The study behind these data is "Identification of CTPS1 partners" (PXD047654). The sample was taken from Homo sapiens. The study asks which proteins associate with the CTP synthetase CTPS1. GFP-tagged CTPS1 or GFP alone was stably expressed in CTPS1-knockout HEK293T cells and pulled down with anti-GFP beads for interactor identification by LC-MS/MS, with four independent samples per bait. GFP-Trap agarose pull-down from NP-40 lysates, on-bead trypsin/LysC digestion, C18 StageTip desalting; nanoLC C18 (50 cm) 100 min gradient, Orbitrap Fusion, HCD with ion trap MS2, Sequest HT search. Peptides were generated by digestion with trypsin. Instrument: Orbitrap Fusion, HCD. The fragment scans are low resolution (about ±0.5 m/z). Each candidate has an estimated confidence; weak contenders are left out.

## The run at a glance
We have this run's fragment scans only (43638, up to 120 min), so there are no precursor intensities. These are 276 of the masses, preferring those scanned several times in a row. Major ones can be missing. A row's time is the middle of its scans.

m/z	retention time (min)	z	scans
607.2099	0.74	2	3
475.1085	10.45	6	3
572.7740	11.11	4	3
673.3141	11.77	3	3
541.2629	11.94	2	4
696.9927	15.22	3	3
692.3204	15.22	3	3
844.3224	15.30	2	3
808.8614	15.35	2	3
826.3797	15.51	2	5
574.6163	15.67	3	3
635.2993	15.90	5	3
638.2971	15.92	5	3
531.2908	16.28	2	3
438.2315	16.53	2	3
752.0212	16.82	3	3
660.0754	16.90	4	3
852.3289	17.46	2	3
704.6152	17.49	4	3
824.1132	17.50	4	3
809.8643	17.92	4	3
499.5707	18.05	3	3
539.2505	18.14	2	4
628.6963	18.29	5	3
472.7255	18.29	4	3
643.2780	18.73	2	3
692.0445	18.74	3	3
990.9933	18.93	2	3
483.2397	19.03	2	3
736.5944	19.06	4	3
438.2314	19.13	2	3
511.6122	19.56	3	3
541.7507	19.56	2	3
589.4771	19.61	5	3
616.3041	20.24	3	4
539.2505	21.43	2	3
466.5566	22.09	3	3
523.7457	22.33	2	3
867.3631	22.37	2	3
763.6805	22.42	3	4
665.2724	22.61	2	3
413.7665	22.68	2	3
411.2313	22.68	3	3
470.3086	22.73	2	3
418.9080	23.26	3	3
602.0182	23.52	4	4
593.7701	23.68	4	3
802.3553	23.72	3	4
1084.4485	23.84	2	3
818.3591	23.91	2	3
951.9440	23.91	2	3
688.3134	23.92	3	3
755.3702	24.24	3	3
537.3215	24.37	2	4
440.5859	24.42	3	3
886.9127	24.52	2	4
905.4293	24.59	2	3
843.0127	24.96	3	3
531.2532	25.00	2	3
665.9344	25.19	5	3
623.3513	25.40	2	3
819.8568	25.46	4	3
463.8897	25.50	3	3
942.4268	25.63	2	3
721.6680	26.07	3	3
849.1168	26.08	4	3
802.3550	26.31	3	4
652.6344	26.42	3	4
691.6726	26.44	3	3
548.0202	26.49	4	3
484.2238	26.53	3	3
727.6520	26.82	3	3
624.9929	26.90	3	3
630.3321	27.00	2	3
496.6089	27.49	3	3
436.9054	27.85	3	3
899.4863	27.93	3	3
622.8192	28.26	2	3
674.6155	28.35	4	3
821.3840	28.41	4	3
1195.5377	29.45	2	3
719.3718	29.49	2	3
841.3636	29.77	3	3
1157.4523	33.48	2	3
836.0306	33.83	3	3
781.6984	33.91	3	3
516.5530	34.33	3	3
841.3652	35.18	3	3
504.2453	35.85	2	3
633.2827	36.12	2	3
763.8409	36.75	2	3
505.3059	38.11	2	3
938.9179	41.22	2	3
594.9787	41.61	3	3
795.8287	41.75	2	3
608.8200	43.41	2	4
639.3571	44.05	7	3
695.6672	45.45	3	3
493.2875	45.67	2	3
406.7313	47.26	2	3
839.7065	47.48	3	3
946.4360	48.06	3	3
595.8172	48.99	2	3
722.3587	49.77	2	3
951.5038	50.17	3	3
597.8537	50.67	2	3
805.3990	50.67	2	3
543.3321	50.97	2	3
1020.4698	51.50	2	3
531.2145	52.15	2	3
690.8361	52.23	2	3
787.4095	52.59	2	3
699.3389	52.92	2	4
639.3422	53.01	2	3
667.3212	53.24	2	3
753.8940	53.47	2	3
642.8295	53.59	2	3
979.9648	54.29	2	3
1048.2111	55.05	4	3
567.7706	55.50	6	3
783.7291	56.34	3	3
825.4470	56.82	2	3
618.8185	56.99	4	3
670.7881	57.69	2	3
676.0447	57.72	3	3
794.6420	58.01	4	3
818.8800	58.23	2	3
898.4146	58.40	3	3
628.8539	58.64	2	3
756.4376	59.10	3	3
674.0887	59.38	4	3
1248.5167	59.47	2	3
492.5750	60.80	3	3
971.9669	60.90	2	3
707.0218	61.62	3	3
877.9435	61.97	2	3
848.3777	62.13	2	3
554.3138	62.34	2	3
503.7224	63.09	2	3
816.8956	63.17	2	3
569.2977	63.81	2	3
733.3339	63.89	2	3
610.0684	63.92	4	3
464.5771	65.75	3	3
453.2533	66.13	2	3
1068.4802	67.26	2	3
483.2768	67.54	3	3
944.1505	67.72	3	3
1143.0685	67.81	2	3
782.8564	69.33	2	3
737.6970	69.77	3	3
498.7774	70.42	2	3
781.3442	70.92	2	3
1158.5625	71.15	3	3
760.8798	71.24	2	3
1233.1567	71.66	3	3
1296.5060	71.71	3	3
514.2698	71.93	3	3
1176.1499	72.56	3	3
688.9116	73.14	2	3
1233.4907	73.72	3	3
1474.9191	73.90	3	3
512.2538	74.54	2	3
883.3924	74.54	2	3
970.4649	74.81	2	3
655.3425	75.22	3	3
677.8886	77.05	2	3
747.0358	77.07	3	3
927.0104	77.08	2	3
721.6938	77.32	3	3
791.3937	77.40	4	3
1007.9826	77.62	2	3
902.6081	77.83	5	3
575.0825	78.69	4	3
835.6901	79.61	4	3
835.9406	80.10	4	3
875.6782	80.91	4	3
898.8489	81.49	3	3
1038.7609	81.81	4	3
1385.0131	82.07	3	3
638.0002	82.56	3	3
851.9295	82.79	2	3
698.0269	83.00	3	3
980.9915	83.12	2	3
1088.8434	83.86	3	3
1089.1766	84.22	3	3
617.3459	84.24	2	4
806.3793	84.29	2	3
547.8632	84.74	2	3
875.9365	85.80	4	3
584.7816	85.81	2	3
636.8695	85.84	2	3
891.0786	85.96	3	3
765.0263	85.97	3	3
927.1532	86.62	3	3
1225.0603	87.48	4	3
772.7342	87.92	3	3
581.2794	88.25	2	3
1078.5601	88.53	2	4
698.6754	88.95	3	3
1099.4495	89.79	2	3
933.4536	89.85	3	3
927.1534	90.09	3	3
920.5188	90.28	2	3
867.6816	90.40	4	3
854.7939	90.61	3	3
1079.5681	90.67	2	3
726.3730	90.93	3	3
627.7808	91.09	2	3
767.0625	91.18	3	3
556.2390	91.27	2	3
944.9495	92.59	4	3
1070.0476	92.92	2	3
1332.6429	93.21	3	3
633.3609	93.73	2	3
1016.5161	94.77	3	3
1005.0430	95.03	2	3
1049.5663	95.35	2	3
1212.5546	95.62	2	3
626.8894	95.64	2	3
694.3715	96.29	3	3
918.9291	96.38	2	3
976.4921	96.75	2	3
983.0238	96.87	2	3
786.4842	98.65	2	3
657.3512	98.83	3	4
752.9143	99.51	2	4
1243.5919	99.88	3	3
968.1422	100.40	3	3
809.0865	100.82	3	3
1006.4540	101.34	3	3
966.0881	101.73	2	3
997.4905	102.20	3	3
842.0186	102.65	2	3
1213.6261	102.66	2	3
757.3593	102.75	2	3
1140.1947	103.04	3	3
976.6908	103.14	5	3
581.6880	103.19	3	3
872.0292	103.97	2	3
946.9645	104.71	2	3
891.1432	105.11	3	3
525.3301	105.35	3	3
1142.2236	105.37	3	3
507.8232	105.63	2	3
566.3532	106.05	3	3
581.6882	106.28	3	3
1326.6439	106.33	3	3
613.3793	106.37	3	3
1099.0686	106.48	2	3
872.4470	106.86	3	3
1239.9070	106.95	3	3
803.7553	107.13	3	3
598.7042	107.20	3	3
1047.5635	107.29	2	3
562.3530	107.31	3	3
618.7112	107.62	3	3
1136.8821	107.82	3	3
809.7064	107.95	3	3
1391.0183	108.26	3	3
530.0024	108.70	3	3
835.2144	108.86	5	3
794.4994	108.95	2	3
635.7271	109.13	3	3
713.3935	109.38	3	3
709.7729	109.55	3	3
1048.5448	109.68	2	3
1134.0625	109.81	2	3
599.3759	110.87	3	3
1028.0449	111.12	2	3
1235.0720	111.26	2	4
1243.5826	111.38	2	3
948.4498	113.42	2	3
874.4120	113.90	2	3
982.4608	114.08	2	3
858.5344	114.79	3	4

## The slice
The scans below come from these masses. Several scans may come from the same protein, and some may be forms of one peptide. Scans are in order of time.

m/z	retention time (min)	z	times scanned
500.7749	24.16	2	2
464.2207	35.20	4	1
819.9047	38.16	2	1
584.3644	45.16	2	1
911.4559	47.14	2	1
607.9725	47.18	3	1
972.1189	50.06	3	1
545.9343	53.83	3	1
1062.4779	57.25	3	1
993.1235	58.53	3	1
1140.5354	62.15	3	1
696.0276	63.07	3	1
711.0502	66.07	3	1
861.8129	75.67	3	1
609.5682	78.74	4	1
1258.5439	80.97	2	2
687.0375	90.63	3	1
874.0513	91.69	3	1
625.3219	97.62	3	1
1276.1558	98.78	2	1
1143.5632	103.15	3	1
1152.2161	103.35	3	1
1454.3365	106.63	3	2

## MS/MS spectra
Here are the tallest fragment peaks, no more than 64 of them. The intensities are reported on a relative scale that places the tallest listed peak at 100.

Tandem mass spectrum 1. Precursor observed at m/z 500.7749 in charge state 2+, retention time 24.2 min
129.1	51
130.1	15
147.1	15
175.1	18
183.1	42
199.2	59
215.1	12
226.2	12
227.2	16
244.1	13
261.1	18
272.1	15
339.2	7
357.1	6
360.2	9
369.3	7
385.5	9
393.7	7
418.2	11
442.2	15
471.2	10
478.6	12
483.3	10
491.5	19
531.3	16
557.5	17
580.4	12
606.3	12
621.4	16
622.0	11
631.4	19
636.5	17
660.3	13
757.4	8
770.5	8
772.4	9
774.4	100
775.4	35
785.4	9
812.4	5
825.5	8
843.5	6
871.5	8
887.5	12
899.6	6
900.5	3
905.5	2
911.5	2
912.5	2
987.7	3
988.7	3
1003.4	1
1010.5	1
Peptide: LINELNER, 95%
Peak labels: y6 (774.4); a2 (199.2); y6 13C (775.4); y1 (175.1); b2 (227.2); y4 (531.3); a4 (442.2); y5 (660.3); y7 (887.5); y3 (418.2); y6-NH3 (757.4)

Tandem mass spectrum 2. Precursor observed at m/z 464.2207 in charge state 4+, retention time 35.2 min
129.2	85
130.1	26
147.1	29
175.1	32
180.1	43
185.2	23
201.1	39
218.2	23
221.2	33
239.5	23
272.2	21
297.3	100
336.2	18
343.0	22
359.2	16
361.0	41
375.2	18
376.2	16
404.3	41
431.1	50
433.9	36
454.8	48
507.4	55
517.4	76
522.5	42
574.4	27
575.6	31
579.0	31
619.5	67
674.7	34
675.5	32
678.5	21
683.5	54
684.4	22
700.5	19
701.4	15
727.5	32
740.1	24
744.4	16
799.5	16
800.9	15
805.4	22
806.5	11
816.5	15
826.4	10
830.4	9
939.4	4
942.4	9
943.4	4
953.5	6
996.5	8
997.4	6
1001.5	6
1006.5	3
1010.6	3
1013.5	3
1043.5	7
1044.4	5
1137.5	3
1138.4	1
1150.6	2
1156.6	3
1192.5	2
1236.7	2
Peptide: LM[+15.9949]DLQSHFGTDDRFR, 99%
Peak labels: y4++ (297.3); y10++ (619.5); y8++ (507.4); y11++ (683.5); y7++ (433.9); y1 (175.1); y9++ (575.6); y12++ (740.1); y8-NH3 (996.5); y8-NH3 13C (997.4); y8 (1013.5); y9 (1150.6)

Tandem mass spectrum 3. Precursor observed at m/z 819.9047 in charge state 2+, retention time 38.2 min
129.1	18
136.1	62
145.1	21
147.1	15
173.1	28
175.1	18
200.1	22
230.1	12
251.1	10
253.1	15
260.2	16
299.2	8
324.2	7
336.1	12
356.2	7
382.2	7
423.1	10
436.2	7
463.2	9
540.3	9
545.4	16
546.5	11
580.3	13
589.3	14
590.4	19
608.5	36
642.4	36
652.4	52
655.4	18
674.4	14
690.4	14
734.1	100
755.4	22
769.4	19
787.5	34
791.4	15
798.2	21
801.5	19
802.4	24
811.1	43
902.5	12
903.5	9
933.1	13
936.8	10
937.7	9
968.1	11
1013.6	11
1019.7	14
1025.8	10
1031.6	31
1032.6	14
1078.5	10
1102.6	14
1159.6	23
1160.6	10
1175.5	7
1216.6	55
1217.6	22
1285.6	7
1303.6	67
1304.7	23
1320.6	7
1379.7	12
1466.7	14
Peptide: TAYSGGAEDLERELK, 99%
Peak labels: y13++ (734.1); y12 (1303.6); Imm-Y (136.1); y11 (1216.6); y12++ (652.4); parent-H2O++ (811.1); y6 (787.5); y8 (1031.6); b2 (173.1); y12 13C (1304.7); y10 (1159.6); y11 13C (1217.6); a2 (145.1); y14++ or y6-H2O (769.4); y1-H2O (129.1); y4 (545.4); y2 (260.2); y1 (147.1); y9 (1102.6); y13 (1466.7); b13++ (690.4); y8 13C (1032.6); y5 (674.4); y10++ or a7 (580.3); b13 (1379.7); b3 (336.1); y7 (902.5); y8-H2O (1013.6); y10 13C (1160.6); b4 (423.1); b5-NH3 (463.2); y12-H2O (1285.6)

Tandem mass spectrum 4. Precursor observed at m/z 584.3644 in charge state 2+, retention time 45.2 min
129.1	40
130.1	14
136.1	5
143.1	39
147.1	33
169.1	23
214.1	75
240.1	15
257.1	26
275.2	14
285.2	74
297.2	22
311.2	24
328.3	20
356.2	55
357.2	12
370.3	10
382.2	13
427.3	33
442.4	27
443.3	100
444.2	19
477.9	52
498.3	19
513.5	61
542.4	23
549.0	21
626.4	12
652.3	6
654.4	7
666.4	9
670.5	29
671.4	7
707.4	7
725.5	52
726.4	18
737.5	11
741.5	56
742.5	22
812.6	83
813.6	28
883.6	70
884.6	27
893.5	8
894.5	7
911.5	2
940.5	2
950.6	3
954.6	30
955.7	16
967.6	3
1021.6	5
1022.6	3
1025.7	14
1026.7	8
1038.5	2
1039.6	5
Peptide: KKVHSVSALAK, 90%
Peak labels: y8 (812.6); b3 (356.2); y1-H2O (129.1); y1 (147.1); y8 13C (813.6); b2 (257.1); a3 (328.3); b2-NH3 (240.1); b3 13C (357.2); y9-H2O (893.5); y10 (1039.6); b9 (950.6); y9 (911.5)

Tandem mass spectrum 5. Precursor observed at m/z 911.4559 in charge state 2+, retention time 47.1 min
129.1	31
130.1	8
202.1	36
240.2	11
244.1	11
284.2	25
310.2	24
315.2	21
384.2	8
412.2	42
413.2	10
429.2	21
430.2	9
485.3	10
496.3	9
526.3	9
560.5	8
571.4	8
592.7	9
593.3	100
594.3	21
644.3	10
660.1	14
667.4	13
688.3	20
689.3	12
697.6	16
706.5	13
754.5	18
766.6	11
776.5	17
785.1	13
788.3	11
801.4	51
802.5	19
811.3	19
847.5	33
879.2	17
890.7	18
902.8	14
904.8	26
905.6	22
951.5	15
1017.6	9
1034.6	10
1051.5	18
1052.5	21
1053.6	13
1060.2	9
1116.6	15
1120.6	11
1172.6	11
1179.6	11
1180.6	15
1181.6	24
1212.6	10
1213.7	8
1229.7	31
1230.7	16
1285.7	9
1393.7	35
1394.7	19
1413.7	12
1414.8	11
Peptide: SNLNPDAKEFIPGEKY, 99%
Peak labels: y5 (593.3); b4-NH3 (412.2); b2 (202.1); y12 (1393.7); b11 (1229.7); y2 (310.2); y10 (1181.6); y5 13C (594.3); b3 (315.2); b4 (429.2); y12 13C (1394.7); y13++ (754.5); b11 13C (1230.7); y12++ (697.6); b10 (1116.6); b9-H2O (951.5); parent-H2O++ (902.8); y6 (706.5); b4-NH3 13C (413.2); b11-NH3 (1212.6); b9++ (485.3); b5 (526.3); y4 (496.3); b11-NH3 13C (1213.7)

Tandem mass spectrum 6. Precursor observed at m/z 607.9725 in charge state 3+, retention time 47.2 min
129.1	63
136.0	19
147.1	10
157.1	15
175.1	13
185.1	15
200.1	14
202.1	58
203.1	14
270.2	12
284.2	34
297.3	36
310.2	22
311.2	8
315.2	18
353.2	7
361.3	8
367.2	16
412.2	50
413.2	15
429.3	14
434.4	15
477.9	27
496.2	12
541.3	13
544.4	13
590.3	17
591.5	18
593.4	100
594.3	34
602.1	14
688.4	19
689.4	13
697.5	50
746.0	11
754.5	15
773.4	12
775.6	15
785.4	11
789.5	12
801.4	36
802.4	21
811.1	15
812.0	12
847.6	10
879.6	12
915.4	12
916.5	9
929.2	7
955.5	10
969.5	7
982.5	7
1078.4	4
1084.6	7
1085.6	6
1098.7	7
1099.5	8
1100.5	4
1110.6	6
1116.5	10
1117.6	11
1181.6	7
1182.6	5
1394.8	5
The same neutral mass as scan 5, at another charge and at about the same time. Recurring here: that scan's b4, b10, y2, y4, y5, y10, y12++ and y13++.
Peptide: SNLNPDAKEFIPGEKY, 99%
Peak labels: y5 (593.4); b2 (202.1); y12++ (697.5); y5++ or b3-H2O (297.3); y5 13C (594.3); y2 (310.2); Imm-Y (136.0); y6-H2O or y12-H2O++ (688.4); b3 (315.2); y10++ (591.5); y14++ (811.1); b2-NH3 (185.1); y13++ (754.5); b4 (429.3); parent-H2O+++ (602.1); y14+++ (541.3); y4 (496.2); b10 (1116.5); y8 (982.5); y10 (1181.6); b9 (969.5); y9 (1110.6); y10 13C (1182.6)

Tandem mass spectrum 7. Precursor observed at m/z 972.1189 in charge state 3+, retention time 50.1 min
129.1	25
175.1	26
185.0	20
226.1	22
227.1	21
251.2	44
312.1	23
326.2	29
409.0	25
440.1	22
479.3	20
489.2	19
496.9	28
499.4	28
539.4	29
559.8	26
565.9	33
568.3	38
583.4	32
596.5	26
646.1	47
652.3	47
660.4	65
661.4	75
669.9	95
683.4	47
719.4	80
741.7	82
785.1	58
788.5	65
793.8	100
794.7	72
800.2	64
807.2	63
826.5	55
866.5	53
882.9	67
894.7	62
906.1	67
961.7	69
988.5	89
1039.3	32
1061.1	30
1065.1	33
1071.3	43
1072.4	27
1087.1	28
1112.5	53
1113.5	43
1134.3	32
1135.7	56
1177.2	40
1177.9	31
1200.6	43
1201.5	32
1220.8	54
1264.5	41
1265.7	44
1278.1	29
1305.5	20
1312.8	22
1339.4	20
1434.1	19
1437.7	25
Peptide: LHSSKGEEEDPEVNVEM[+15.9949]SLQDEIQR, 90%
Peak labels: b12++ (669.9); y8 (988.5); b13++ (719.4); y6 (788.5); y5 (660.4); y9 (1135.7); b10 (1112.5); b2 (251.2); b10 13C (1113.5); y10 (1264.5); b9++ (499.4); y1 (175.1); b11-H2O++ (596.5); b13 (1437.7)

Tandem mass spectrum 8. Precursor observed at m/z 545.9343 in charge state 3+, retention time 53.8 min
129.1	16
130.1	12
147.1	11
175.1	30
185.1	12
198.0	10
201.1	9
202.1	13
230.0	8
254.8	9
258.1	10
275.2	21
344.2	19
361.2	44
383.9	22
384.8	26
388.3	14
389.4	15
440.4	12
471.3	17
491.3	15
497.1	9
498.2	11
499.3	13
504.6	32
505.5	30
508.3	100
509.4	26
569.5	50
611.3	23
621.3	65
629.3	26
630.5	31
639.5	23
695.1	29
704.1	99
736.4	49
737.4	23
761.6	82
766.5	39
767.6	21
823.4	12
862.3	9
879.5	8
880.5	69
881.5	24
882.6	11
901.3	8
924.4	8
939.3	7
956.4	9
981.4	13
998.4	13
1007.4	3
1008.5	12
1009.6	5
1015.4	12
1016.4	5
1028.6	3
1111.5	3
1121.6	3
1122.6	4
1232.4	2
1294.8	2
Peptide: NDERLQGSDLFWR, 99%
Peak labels: y3 (508.3); y11++ (704.1); y12++ (761.6); y7 (880.5); y4 (621.3); y5 (736.4); y2 (361.2); y8++ (504.6); y10-H2O++ (630.5); y1 (175.1); y11-H2O++ (695.1); b11-H2O++ (629.3); y3 13C (509.4); y7 13C (881.5); y5 13C (737.4); b5-NH3 (611.3); y10++ (639.5); y2-NH3 (344.2); y3-NH3 (491.3); b9-NH3 (998.4); b9-H2O++ (499.3); a2 (202.1); b9 (1015.4); y6 (823.4); y8 (1008.5); b4-NH3 (498.2); b4++ (258.1); y3++ (254.8); b2 (230.0); b9 13C (1016.4); y8 13C (1009.6); y9 (1121.6); b10-NH3 (1111.5)

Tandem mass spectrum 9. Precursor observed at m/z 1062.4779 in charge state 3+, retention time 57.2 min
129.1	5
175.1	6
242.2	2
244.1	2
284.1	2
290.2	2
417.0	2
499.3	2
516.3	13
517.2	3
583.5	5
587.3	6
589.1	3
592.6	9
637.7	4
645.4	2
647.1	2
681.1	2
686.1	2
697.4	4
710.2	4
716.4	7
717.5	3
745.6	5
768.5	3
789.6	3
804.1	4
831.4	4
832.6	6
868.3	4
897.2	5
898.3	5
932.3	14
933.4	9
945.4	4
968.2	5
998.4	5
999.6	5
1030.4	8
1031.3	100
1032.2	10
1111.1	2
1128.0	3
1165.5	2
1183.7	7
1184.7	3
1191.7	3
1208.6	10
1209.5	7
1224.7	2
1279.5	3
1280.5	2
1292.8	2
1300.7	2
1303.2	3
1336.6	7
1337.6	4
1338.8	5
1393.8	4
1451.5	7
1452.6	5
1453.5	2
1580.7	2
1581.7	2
Peptide: KIKGSS[+79.9663]PGIQDTLEAEDGAFETDEAPEDR, 70%; or KIKGS[+79.9663]SPGIQDTLEAEDGAFETDEAPEDR, 20%
The doubt is over which residue is modified.
Peak labels (first sequence): y8 (932.3); y4 (516.3); y10 (1208.6); y8 13C (933.4); y13 (1451.5); y6 (716.4); y10 13C (1209.5); y5 (587.3); y1 (175.1); y13 13C (1452.6); b6-H3PO4 (583.5); y7 (831.4); b11 (1191.7); y4 13C (517.2); y6 13C (717.5); y11 (1279.5); y11 13C (1280.5); y14 (1580.7); b12 (1292.8); y14 13C (1581.7); b2 (242.2); y2 (290.2)

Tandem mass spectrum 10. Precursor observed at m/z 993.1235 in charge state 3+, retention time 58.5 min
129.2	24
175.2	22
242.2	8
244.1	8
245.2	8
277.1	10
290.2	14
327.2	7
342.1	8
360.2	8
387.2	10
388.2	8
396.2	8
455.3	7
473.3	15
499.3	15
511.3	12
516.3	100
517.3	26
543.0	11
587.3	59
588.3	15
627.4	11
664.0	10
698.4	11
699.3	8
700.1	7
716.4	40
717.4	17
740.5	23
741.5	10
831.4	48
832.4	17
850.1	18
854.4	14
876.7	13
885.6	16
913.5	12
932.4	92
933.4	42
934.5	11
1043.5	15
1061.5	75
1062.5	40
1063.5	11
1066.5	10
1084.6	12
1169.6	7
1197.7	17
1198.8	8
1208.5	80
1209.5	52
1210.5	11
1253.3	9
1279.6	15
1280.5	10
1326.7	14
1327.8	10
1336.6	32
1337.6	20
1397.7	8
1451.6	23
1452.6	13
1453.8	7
Peptide: IKGSSPGIQDTLEAEDGAFETDEAPEDR, 99%
Peak labels: y4 (516.3); y8 (932.4); y10 (1208.5); y9 (1061.5); y5 (587.3); y10 13C (1209.5); y7 (831.4); y8 13C (933.4); y6 (716.4); y9 13C (1062.5); y12 (1336.6); y4 13C (517.3); b8 (740.5); y13 (1451.6); y1 (175.2); y12 13C (1337.6); b17++ (850.1); y6 13C (717.4); y7 13C (832.4); b12 (1197.7); b18++ (885.6); b5 (473.3); y11 (1279.6); y9-H2O (1043.5); y4-NH3 (499.3); y5 13C (588.3); b13 (1326.7); y2 (290.2); y13 13C (1452.6); b11 (1084.6); b7 (627.4); b11++ (543.0); y6-H2O (698.4); b13 13C (1327.8); b13++ (664.0); y11 13C (1280.5); b8 13C (741.5); b11-H2O (1066.5); y23++ (1253.3); b12 13C (1198.8); b2 (242.2); b14 (1397.7); a12 (1169.6); b5-H2O (455.3)

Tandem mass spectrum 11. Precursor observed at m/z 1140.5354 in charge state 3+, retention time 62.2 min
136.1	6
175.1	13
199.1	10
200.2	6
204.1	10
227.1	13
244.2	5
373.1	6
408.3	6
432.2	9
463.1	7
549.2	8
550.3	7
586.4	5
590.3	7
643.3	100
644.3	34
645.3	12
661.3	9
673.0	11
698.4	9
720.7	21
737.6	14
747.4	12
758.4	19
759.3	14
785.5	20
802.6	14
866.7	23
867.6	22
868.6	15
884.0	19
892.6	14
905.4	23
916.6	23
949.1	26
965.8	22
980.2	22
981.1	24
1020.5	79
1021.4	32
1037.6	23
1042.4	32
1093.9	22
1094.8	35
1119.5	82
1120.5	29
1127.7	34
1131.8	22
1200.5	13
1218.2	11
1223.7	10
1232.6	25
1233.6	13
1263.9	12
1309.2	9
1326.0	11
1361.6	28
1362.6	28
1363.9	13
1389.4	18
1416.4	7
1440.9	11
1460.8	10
Peptide: LLPERKEVEETDEM[+15.9949]DQVELVDFDPNQER isolated at M+1, 70%
Peak labels: y5 (643.3); y9 (1119.5); y8 (1020.5); y5 13C (644.3); y8 13C (1021.4); y9 13C (1120.5); y11 (1361.6); y11 13C (1362.6); y10 (1232.6); y7 (905.4); b7 (866.7); b18++ (1093.9); b16++ (980.2); b12++ (720.7); y6 (758.4); b6 (737.6); b2 or b4++ (227.1); b20++ (1200.5); y10 13C (1233.6); y1 (175.1); a2 (199.1); b10 (1223.7); y12 (1460.8); y3 (432.2)

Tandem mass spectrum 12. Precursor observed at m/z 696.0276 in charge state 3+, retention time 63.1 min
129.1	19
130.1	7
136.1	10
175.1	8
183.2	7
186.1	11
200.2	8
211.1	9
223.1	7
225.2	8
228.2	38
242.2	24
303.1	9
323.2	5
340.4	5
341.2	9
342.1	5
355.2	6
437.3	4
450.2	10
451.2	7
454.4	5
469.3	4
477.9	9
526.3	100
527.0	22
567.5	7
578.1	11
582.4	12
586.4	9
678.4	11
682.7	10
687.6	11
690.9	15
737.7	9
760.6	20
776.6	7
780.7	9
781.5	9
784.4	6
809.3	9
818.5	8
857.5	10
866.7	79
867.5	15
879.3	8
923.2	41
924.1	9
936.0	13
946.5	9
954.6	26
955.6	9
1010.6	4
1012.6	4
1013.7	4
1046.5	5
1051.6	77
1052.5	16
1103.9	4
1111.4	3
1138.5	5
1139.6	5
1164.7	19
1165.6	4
Peptide: IQLPDLENQRNFNELSR, 99%
Peak labels: b9++ (526.3); y14++ (866.7); b9 (1051.6); y15++ (923.2); b2 (242.2); y12++ (760.6); b9 13C (1052.5); y9++ (582.4); y14+++ (578.1); y14-H2O++ (857.5); y1 (175.1); y7 (879.3); b2-NH3 (225.2); b5 (567.5); b3 (355.2)

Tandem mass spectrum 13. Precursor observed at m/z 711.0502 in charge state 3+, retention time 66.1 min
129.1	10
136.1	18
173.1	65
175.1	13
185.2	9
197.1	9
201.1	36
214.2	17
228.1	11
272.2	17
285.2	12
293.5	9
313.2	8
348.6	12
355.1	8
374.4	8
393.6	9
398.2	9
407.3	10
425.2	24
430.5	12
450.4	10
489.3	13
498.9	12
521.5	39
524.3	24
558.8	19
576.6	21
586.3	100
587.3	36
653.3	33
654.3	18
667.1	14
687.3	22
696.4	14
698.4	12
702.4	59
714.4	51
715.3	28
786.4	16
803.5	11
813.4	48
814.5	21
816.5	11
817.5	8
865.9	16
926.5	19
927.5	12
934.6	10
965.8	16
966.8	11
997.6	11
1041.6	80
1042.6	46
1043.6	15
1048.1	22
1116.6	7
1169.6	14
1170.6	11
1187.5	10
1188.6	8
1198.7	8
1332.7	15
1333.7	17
Peptide: SLAEGN[+0.9840]LLYQPQLDTLKAR, 60%; or SLAEGNLLYQ[+0.9840]PQLDTLKAR, 25%; or SLAEGNLLYQPQ[+0.9840]LDTLKAR, 5%
The doubt is over which residue is modified.
Peak labels (first sequence): y9 (1041.6); a2 (173.1); y12-H2O++ or b13++ (714.4); y9 13C (1042.6); y9++ (521.5); b2 (201.1); y14+++ (558.8); y8-H2O (926.5); Imm-Y (136.1); b3 (272.2); y15++ (865.9); y11 (1332.7); y11++ (667.1); y10 (1169.6); y1 (175.1); y8-H2O 13C (927.5); y7 (816.5); y2-H2O (228.1); y10 13C (1170.6); b17-H2O++ (934.6); b11 (1187.5); b11 13C (1188.6); y3 (374.4)

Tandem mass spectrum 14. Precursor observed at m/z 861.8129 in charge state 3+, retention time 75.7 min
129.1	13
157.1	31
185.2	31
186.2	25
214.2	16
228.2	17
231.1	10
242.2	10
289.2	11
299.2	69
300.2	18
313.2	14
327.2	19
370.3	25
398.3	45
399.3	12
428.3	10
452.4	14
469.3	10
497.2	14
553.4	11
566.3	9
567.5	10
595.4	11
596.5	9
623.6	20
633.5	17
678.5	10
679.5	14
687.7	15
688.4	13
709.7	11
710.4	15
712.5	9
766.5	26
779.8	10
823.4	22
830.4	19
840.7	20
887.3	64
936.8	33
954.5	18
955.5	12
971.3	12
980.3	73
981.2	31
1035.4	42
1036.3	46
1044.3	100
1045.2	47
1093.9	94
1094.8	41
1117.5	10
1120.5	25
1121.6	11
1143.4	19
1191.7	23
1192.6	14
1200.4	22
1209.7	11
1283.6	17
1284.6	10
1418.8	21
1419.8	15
Peptide: ALNVVQSVLQINLSNSTNRGSVAAK, 99%
Peak labels: y20++ (1044.3); y21++ (1093.9); y19++ (980.3); b3 (299.2); y17++ (887.3); b4 (398.3); y18++ (936.8); a2 (157.1); b2 (185.2); y15++ (766.5); y4-H2O or a4 (370.3); y12 (1191.7); y23++ (1200.4); y14 (1418.8); y22++ (1143.4); y16++ (830.4); y14 13C (1419.8); b6++ (313.2); y12 13C (1192.6); b5 (497.2); y9++ (452.4); y7 (688.4); y1-H2O (129.1); b4 13C (399.3); y3 (289.2); a5 (469.3); b7 (712.5)

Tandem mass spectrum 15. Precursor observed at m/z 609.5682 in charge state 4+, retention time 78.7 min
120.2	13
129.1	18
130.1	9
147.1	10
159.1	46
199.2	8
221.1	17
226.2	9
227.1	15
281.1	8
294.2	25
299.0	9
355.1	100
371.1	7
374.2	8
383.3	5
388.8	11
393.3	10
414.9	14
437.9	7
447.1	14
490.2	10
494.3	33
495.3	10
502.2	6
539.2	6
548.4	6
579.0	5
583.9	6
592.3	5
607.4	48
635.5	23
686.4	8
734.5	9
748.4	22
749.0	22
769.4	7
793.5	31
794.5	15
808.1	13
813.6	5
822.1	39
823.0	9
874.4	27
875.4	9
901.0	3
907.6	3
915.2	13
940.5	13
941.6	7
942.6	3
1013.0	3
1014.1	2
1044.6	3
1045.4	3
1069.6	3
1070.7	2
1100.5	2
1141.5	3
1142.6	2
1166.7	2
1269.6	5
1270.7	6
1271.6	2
Peptide: no reliable match

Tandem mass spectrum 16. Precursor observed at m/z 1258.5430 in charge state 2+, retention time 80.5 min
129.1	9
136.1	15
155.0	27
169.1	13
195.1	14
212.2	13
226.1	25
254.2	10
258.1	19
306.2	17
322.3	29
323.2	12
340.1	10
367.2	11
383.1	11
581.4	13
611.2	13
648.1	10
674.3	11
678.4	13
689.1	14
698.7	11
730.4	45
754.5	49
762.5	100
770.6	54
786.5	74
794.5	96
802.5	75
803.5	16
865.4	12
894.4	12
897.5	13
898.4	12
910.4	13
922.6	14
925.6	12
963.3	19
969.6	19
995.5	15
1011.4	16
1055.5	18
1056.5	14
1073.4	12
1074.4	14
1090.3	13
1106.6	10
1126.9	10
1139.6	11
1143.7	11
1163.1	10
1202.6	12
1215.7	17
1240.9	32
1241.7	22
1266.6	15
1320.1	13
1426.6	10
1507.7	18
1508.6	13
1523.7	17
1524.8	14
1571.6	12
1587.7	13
Peptide: none found

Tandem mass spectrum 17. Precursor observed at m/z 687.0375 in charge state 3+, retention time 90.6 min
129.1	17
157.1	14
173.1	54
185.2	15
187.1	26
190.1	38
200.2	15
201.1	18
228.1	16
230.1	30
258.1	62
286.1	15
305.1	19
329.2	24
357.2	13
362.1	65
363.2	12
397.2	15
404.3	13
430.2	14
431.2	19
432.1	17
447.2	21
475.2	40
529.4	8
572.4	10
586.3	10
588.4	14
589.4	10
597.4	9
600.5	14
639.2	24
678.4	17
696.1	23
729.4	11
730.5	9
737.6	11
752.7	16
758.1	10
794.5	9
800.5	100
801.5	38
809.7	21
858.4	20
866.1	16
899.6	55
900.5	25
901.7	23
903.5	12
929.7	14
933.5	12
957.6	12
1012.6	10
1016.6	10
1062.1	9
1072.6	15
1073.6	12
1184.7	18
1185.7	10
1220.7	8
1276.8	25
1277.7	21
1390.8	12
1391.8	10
Peptide: AWALNLNGFDVEEAKILR, 99%
Peak labels: y14-H2O++ (800.5); b2 (258.1); a2 (230.1); y11 (1276.8); y11++ (639.2); b3 (329.2); y12++ (696.1); y14++ (809.7); y11 13C (1277.7); y7 (858.4); y13++ (752.7); y15++ (866.1); y9 (1072.6); y1-H2O (157.1); y5 (600.5); y12 (1390.8); y8 (957.6); y9 13C (1073.6); y6 (729.4); y12 13C (1391.8); y4 (529.4)

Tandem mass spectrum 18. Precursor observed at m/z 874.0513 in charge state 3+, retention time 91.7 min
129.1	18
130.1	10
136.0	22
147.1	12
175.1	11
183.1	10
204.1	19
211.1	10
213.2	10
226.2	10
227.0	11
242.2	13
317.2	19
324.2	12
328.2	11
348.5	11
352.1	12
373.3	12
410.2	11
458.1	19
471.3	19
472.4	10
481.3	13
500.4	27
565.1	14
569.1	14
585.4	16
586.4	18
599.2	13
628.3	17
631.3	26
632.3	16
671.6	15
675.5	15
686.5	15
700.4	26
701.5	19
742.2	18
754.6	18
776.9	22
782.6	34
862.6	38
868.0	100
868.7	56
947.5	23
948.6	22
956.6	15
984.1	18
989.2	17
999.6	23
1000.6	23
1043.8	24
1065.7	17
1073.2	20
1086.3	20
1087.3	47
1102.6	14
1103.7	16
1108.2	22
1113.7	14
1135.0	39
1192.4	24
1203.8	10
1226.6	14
Peptide: unknown

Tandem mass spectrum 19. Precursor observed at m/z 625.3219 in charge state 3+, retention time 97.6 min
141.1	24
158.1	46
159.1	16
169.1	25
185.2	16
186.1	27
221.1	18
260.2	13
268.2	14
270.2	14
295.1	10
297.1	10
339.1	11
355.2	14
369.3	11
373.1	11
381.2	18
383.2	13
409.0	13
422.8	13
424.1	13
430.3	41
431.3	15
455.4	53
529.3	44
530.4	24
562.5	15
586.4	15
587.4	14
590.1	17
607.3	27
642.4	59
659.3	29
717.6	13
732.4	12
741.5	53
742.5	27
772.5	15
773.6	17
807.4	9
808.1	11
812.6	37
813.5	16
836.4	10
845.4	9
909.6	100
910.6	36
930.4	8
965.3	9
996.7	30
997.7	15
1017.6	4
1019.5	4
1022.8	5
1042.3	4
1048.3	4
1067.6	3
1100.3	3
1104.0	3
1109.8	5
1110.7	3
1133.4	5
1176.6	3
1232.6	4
Peptide: NAGNC[+305.0682]LSPAVIVGLLK, 85%
Peak labels: y9 (909.6); y6 (642.4); y7 (741.5); y9++ (455.4); a2 (158.1); y5 (529.3); y4 (430.3); y8 (812.6); y9 13C (910.6); y10 (996.7); b2 (186.1); y7 13C (742.5); b2-NH3 (169.1); y8 13C (813.5); y4 13C (431.3); y10 13C (997.7); y2 (260.2); b4-H2O (339.1); b14++ or y13-NH3++ (808.1); y14++ (845.4); b7 (965.3); b9 (1133.4); y11 (1109.8); b10 (1232.6); y11 13C (1110.7)

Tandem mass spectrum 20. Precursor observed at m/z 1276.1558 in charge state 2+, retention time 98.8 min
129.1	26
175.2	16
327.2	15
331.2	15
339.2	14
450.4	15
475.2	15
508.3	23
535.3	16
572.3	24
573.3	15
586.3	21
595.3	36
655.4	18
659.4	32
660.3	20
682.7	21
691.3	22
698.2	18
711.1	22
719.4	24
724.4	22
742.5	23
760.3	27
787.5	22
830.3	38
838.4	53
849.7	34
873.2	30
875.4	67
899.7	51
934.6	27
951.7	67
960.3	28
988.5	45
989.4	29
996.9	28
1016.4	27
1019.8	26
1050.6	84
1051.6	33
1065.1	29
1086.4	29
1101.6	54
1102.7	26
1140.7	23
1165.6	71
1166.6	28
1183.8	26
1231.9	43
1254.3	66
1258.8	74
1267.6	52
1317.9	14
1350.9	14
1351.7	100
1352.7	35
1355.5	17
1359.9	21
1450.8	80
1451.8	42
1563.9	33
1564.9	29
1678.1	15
Peptide: LASGSKDTDIIVWDVINESGLYR, 99%
Peak labels: y11 (1351.7); y9 (1050.6); y12 (1450.8); y10 (1165.6); y8 (951.7); b9 (875.4); b11 (1101.6); y7 (838.4); parent-H2O++ (1267.6); b10 (988.5); y12 13C (1451.8); y5 (595.3); y11 13C (1352.7); y9 13C (1051.6); y13 (1563.9); b7 (659.4); b10 13C (989.4); y13 13C (1564.9); y10 13C (1166.6); b8 (760.3); b11 13C (1102.7); y20++ (1140.7); b8-H2O or b14-H2O++ (742.5); y4 (508.3); y6 (724.4); y1 (175.2)

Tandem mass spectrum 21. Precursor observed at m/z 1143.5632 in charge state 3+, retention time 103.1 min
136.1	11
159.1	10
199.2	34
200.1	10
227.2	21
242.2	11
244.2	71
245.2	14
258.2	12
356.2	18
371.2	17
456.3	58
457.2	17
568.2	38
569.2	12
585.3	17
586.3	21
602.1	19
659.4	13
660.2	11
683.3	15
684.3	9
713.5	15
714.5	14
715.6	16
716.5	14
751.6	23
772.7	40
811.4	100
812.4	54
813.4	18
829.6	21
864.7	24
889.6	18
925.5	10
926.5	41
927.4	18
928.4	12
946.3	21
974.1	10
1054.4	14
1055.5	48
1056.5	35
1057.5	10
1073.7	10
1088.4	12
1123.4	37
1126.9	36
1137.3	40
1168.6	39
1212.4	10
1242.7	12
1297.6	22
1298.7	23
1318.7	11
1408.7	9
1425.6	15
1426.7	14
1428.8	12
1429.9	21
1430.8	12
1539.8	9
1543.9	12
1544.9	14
Peptide: LITGASDSELRVWDIAYLQEIEDPEEPDPK, 99%
Peak labels: y7 (811.4); y2 (244.2); y4 or b5 (456.3); y7 13C (812.4); y9 (1055.5); y8 (926.5); b14++ (772.7); y10 (1168.6); y9 13C (1056.5); a2 (199.2); b16++ (864.7); y11 (1297.6); b17++ (946.3); b2 (227.2); y8 13C (927.4); y5 (585.3); y12 (1425.6); y12++ (713.5); y12 13C (1426.7); b14 13C (1544.9); b12 (1242.7); b13 (1428.8); b14 (1543.9); Imm-Y (136.1); Imm-W (159.1); y12-NH3 (1408.7)

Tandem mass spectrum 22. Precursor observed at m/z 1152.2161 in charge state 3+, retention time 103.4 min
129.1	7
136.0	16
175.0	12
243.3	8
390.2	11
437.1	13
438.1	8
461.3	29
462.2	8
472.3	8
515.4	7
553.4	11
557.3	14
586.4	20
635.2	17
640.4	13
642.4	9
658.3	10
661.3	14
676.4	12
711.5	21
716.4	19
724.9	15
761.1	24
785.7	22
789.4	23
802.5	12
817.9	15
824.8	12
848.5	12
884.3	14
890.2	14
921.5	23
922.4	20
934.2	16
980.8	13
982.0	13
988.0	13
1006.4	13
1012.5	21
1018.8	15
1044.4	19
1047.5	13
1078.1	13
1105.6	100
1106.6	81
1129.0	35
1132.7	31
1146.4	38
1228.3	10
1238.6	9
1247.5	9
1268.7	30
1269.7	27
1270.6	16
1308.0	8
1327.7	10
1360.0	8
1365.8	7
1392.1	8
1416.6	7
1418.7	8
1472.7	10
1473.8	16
Peptide: EGEAGMTLTYDP[+15.9949]TTAAIQNGFYPSPYSIATNR isolated at M+2, 75%; or EGEAGM[+15.9949]TLTYDPTTAAIQNGFYPSPYSIATNR isolated at M+2, 10%
The doubt is over which residue is modified.
Peak labels (first sequence): y10 (1105.6); y10 13C (1106.6); y11 (1268.7); y4 (461.3); y11 13C (1269.7); y8 (921.5); b8 (789.4); y11++ (635.2); b18++ (934.2); Imm-Y (136.0); b6-H2O (557.3); y6 (661.3); y1 (175.0); b7 (676.4); y3 (390.2); y10++ (553.4); b7-H2O (658.3); y13 (1472.7); y4 13C (462.2)

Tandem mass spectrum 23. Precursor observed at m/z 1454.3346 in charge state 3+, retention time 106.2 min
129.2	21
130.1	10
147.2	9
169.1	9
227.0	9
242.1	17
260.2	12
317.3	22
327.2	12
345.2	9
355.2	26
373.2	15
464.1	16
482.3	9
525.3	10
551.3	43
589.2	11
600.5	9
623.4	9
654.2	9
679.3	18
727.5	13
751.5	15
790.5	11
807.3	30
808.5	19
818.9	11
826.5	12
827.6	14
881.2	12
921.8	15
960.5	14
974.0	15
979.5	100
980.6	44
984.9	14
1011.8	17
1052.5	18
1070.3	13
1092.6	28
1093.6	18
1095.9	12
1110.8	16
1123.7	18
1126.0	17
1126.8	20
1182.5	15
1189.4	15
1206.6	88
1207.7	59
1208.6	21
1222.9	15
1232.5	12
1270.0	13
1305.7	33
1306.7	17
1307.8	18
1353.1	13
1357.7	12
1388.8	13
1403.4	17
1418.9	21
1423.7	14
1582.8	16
Peptide: TASIKPEVALLDTQDMENM[+15.9949]SDDDGWEFVNLGDQQSFGIK isolated at M+1, 85%
Peak labels: y9 (979.5); y11 (1206.6); y11 13C (1207.7); y9 13C (980.6); y5 (551.3); y12 (1305.7); y7 (807.3); y10 (1092.6); b4-H2O (355.2); y3 (317.3); y1-H2O (129.2); y6 (679.3); b19++ (1052.5); b11 (1123.7); y10 13C (1093.6); y12 13C (1306.7); b3-H2O or y2-H2O (242.1); b15 (1582.8); b4 (373.2); b7 (727.5); b8 (826.5); b3 or y2 (260.2); b20++ (1095.9); y1 (147.2)

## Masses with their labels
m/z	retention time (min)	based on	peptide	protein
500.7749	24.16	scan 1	LINELNER	RBMX2
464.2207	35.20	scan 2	LM[+15.9949]DLQSHFGTDDRFR	NOL8
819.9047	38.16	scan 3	TAYSGGAEDLERELK	RBMX2
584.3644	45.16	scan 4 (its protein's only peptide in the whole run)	KKVHSVSALAK	UEVLD (rests on one peptide)
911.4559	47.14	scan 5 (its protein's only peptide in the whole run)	SNLNPDAKEFIPGEKY	PAIP2B (rests on one peptide)
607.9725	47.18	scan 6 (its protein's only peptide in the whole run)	SNLNPDAKEFIPGEKY	PAIP2B (rests on one peptide)
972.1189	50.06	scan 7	LHSSKGEEEDPEVNVEM[+15.9949]SLQDEIQR	WDR3
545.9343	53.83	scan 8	NDERLQGSDLFWR	NOL8
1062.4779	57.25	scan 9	KIKGSS[+79.9663]PGIQDTLEAEDGAFETDEAPEDR (site uncertain)	WDR3
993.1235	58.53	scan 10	IKGSSPGIQDTLEAEDGAFETDEAPEDR	WDR3
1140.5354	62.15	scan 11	LLPERKEVEETDEM[+15.9949]DQVELVDFDPNQER isolated at M+1 (uncertain)	DNAJA1, if the peptide is right
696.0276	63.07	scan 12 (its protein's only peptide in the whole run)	IQLPDLENQRNFNELSR	FBXO31 (rests on one peptide)
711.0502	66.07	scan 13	SLAEGN[+0.9840]LLYQPQLDTLKAR (site uncertain)	VPS37B
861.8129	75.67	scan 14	ALNVVQSVLQINLSNSTNRGSVAAK	NOL8
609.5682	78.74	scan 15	unlabelled	-
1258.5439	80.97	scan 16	unlabelled	-
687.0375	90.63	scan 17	AWALNLNGFDVEEAKILR	CDC20
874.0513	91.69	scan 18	unlabelled	-
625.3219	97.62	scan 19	NAGNC[+305.0682]LSPAVIVGLLK	PHGDH
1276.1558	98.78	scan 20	LASGSKDTDIIVWDVINESGLYR	WDR3
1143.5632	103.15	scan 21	LITGASDSELRVWDIAYLQEIEDPEEPDPK	WDR3
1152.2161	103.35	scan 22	EGEAGMTLTYDP[+15.9949]TTAAIQNGFYPSPYSIATNR isolated at M+2 (site uncertain)	a variant or close relative of RBMS1
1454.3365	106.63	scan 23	TASIKPEVALLDTQDMENM[+15.9949]SDDDGWEFVNLGDQQSFGIK isolated at M+1	IPO5

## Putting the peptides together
- Scans 1 and 3: 2 peptides of RNA-binding motif protein, X-linked 2 (RBMX2, Q9Y388). These scans cover residues 9-16 and 229-243 of its 322 residues.
- Scans 2, 8 and 14: 3 peptides of Nucleolar protein 8 (NOL8, Q76FK4). These scans cover residues 866-880, 915-939 and 1119-1131 of its 1167 residues.
- Scans 7, 9, 10, 20 and 21: 5 peptides of WD repeat-containing protein 3 (WDR3, Q9UNX4). These scans cover residues 122-144, 206-264 and 331-355 of its 943 residues.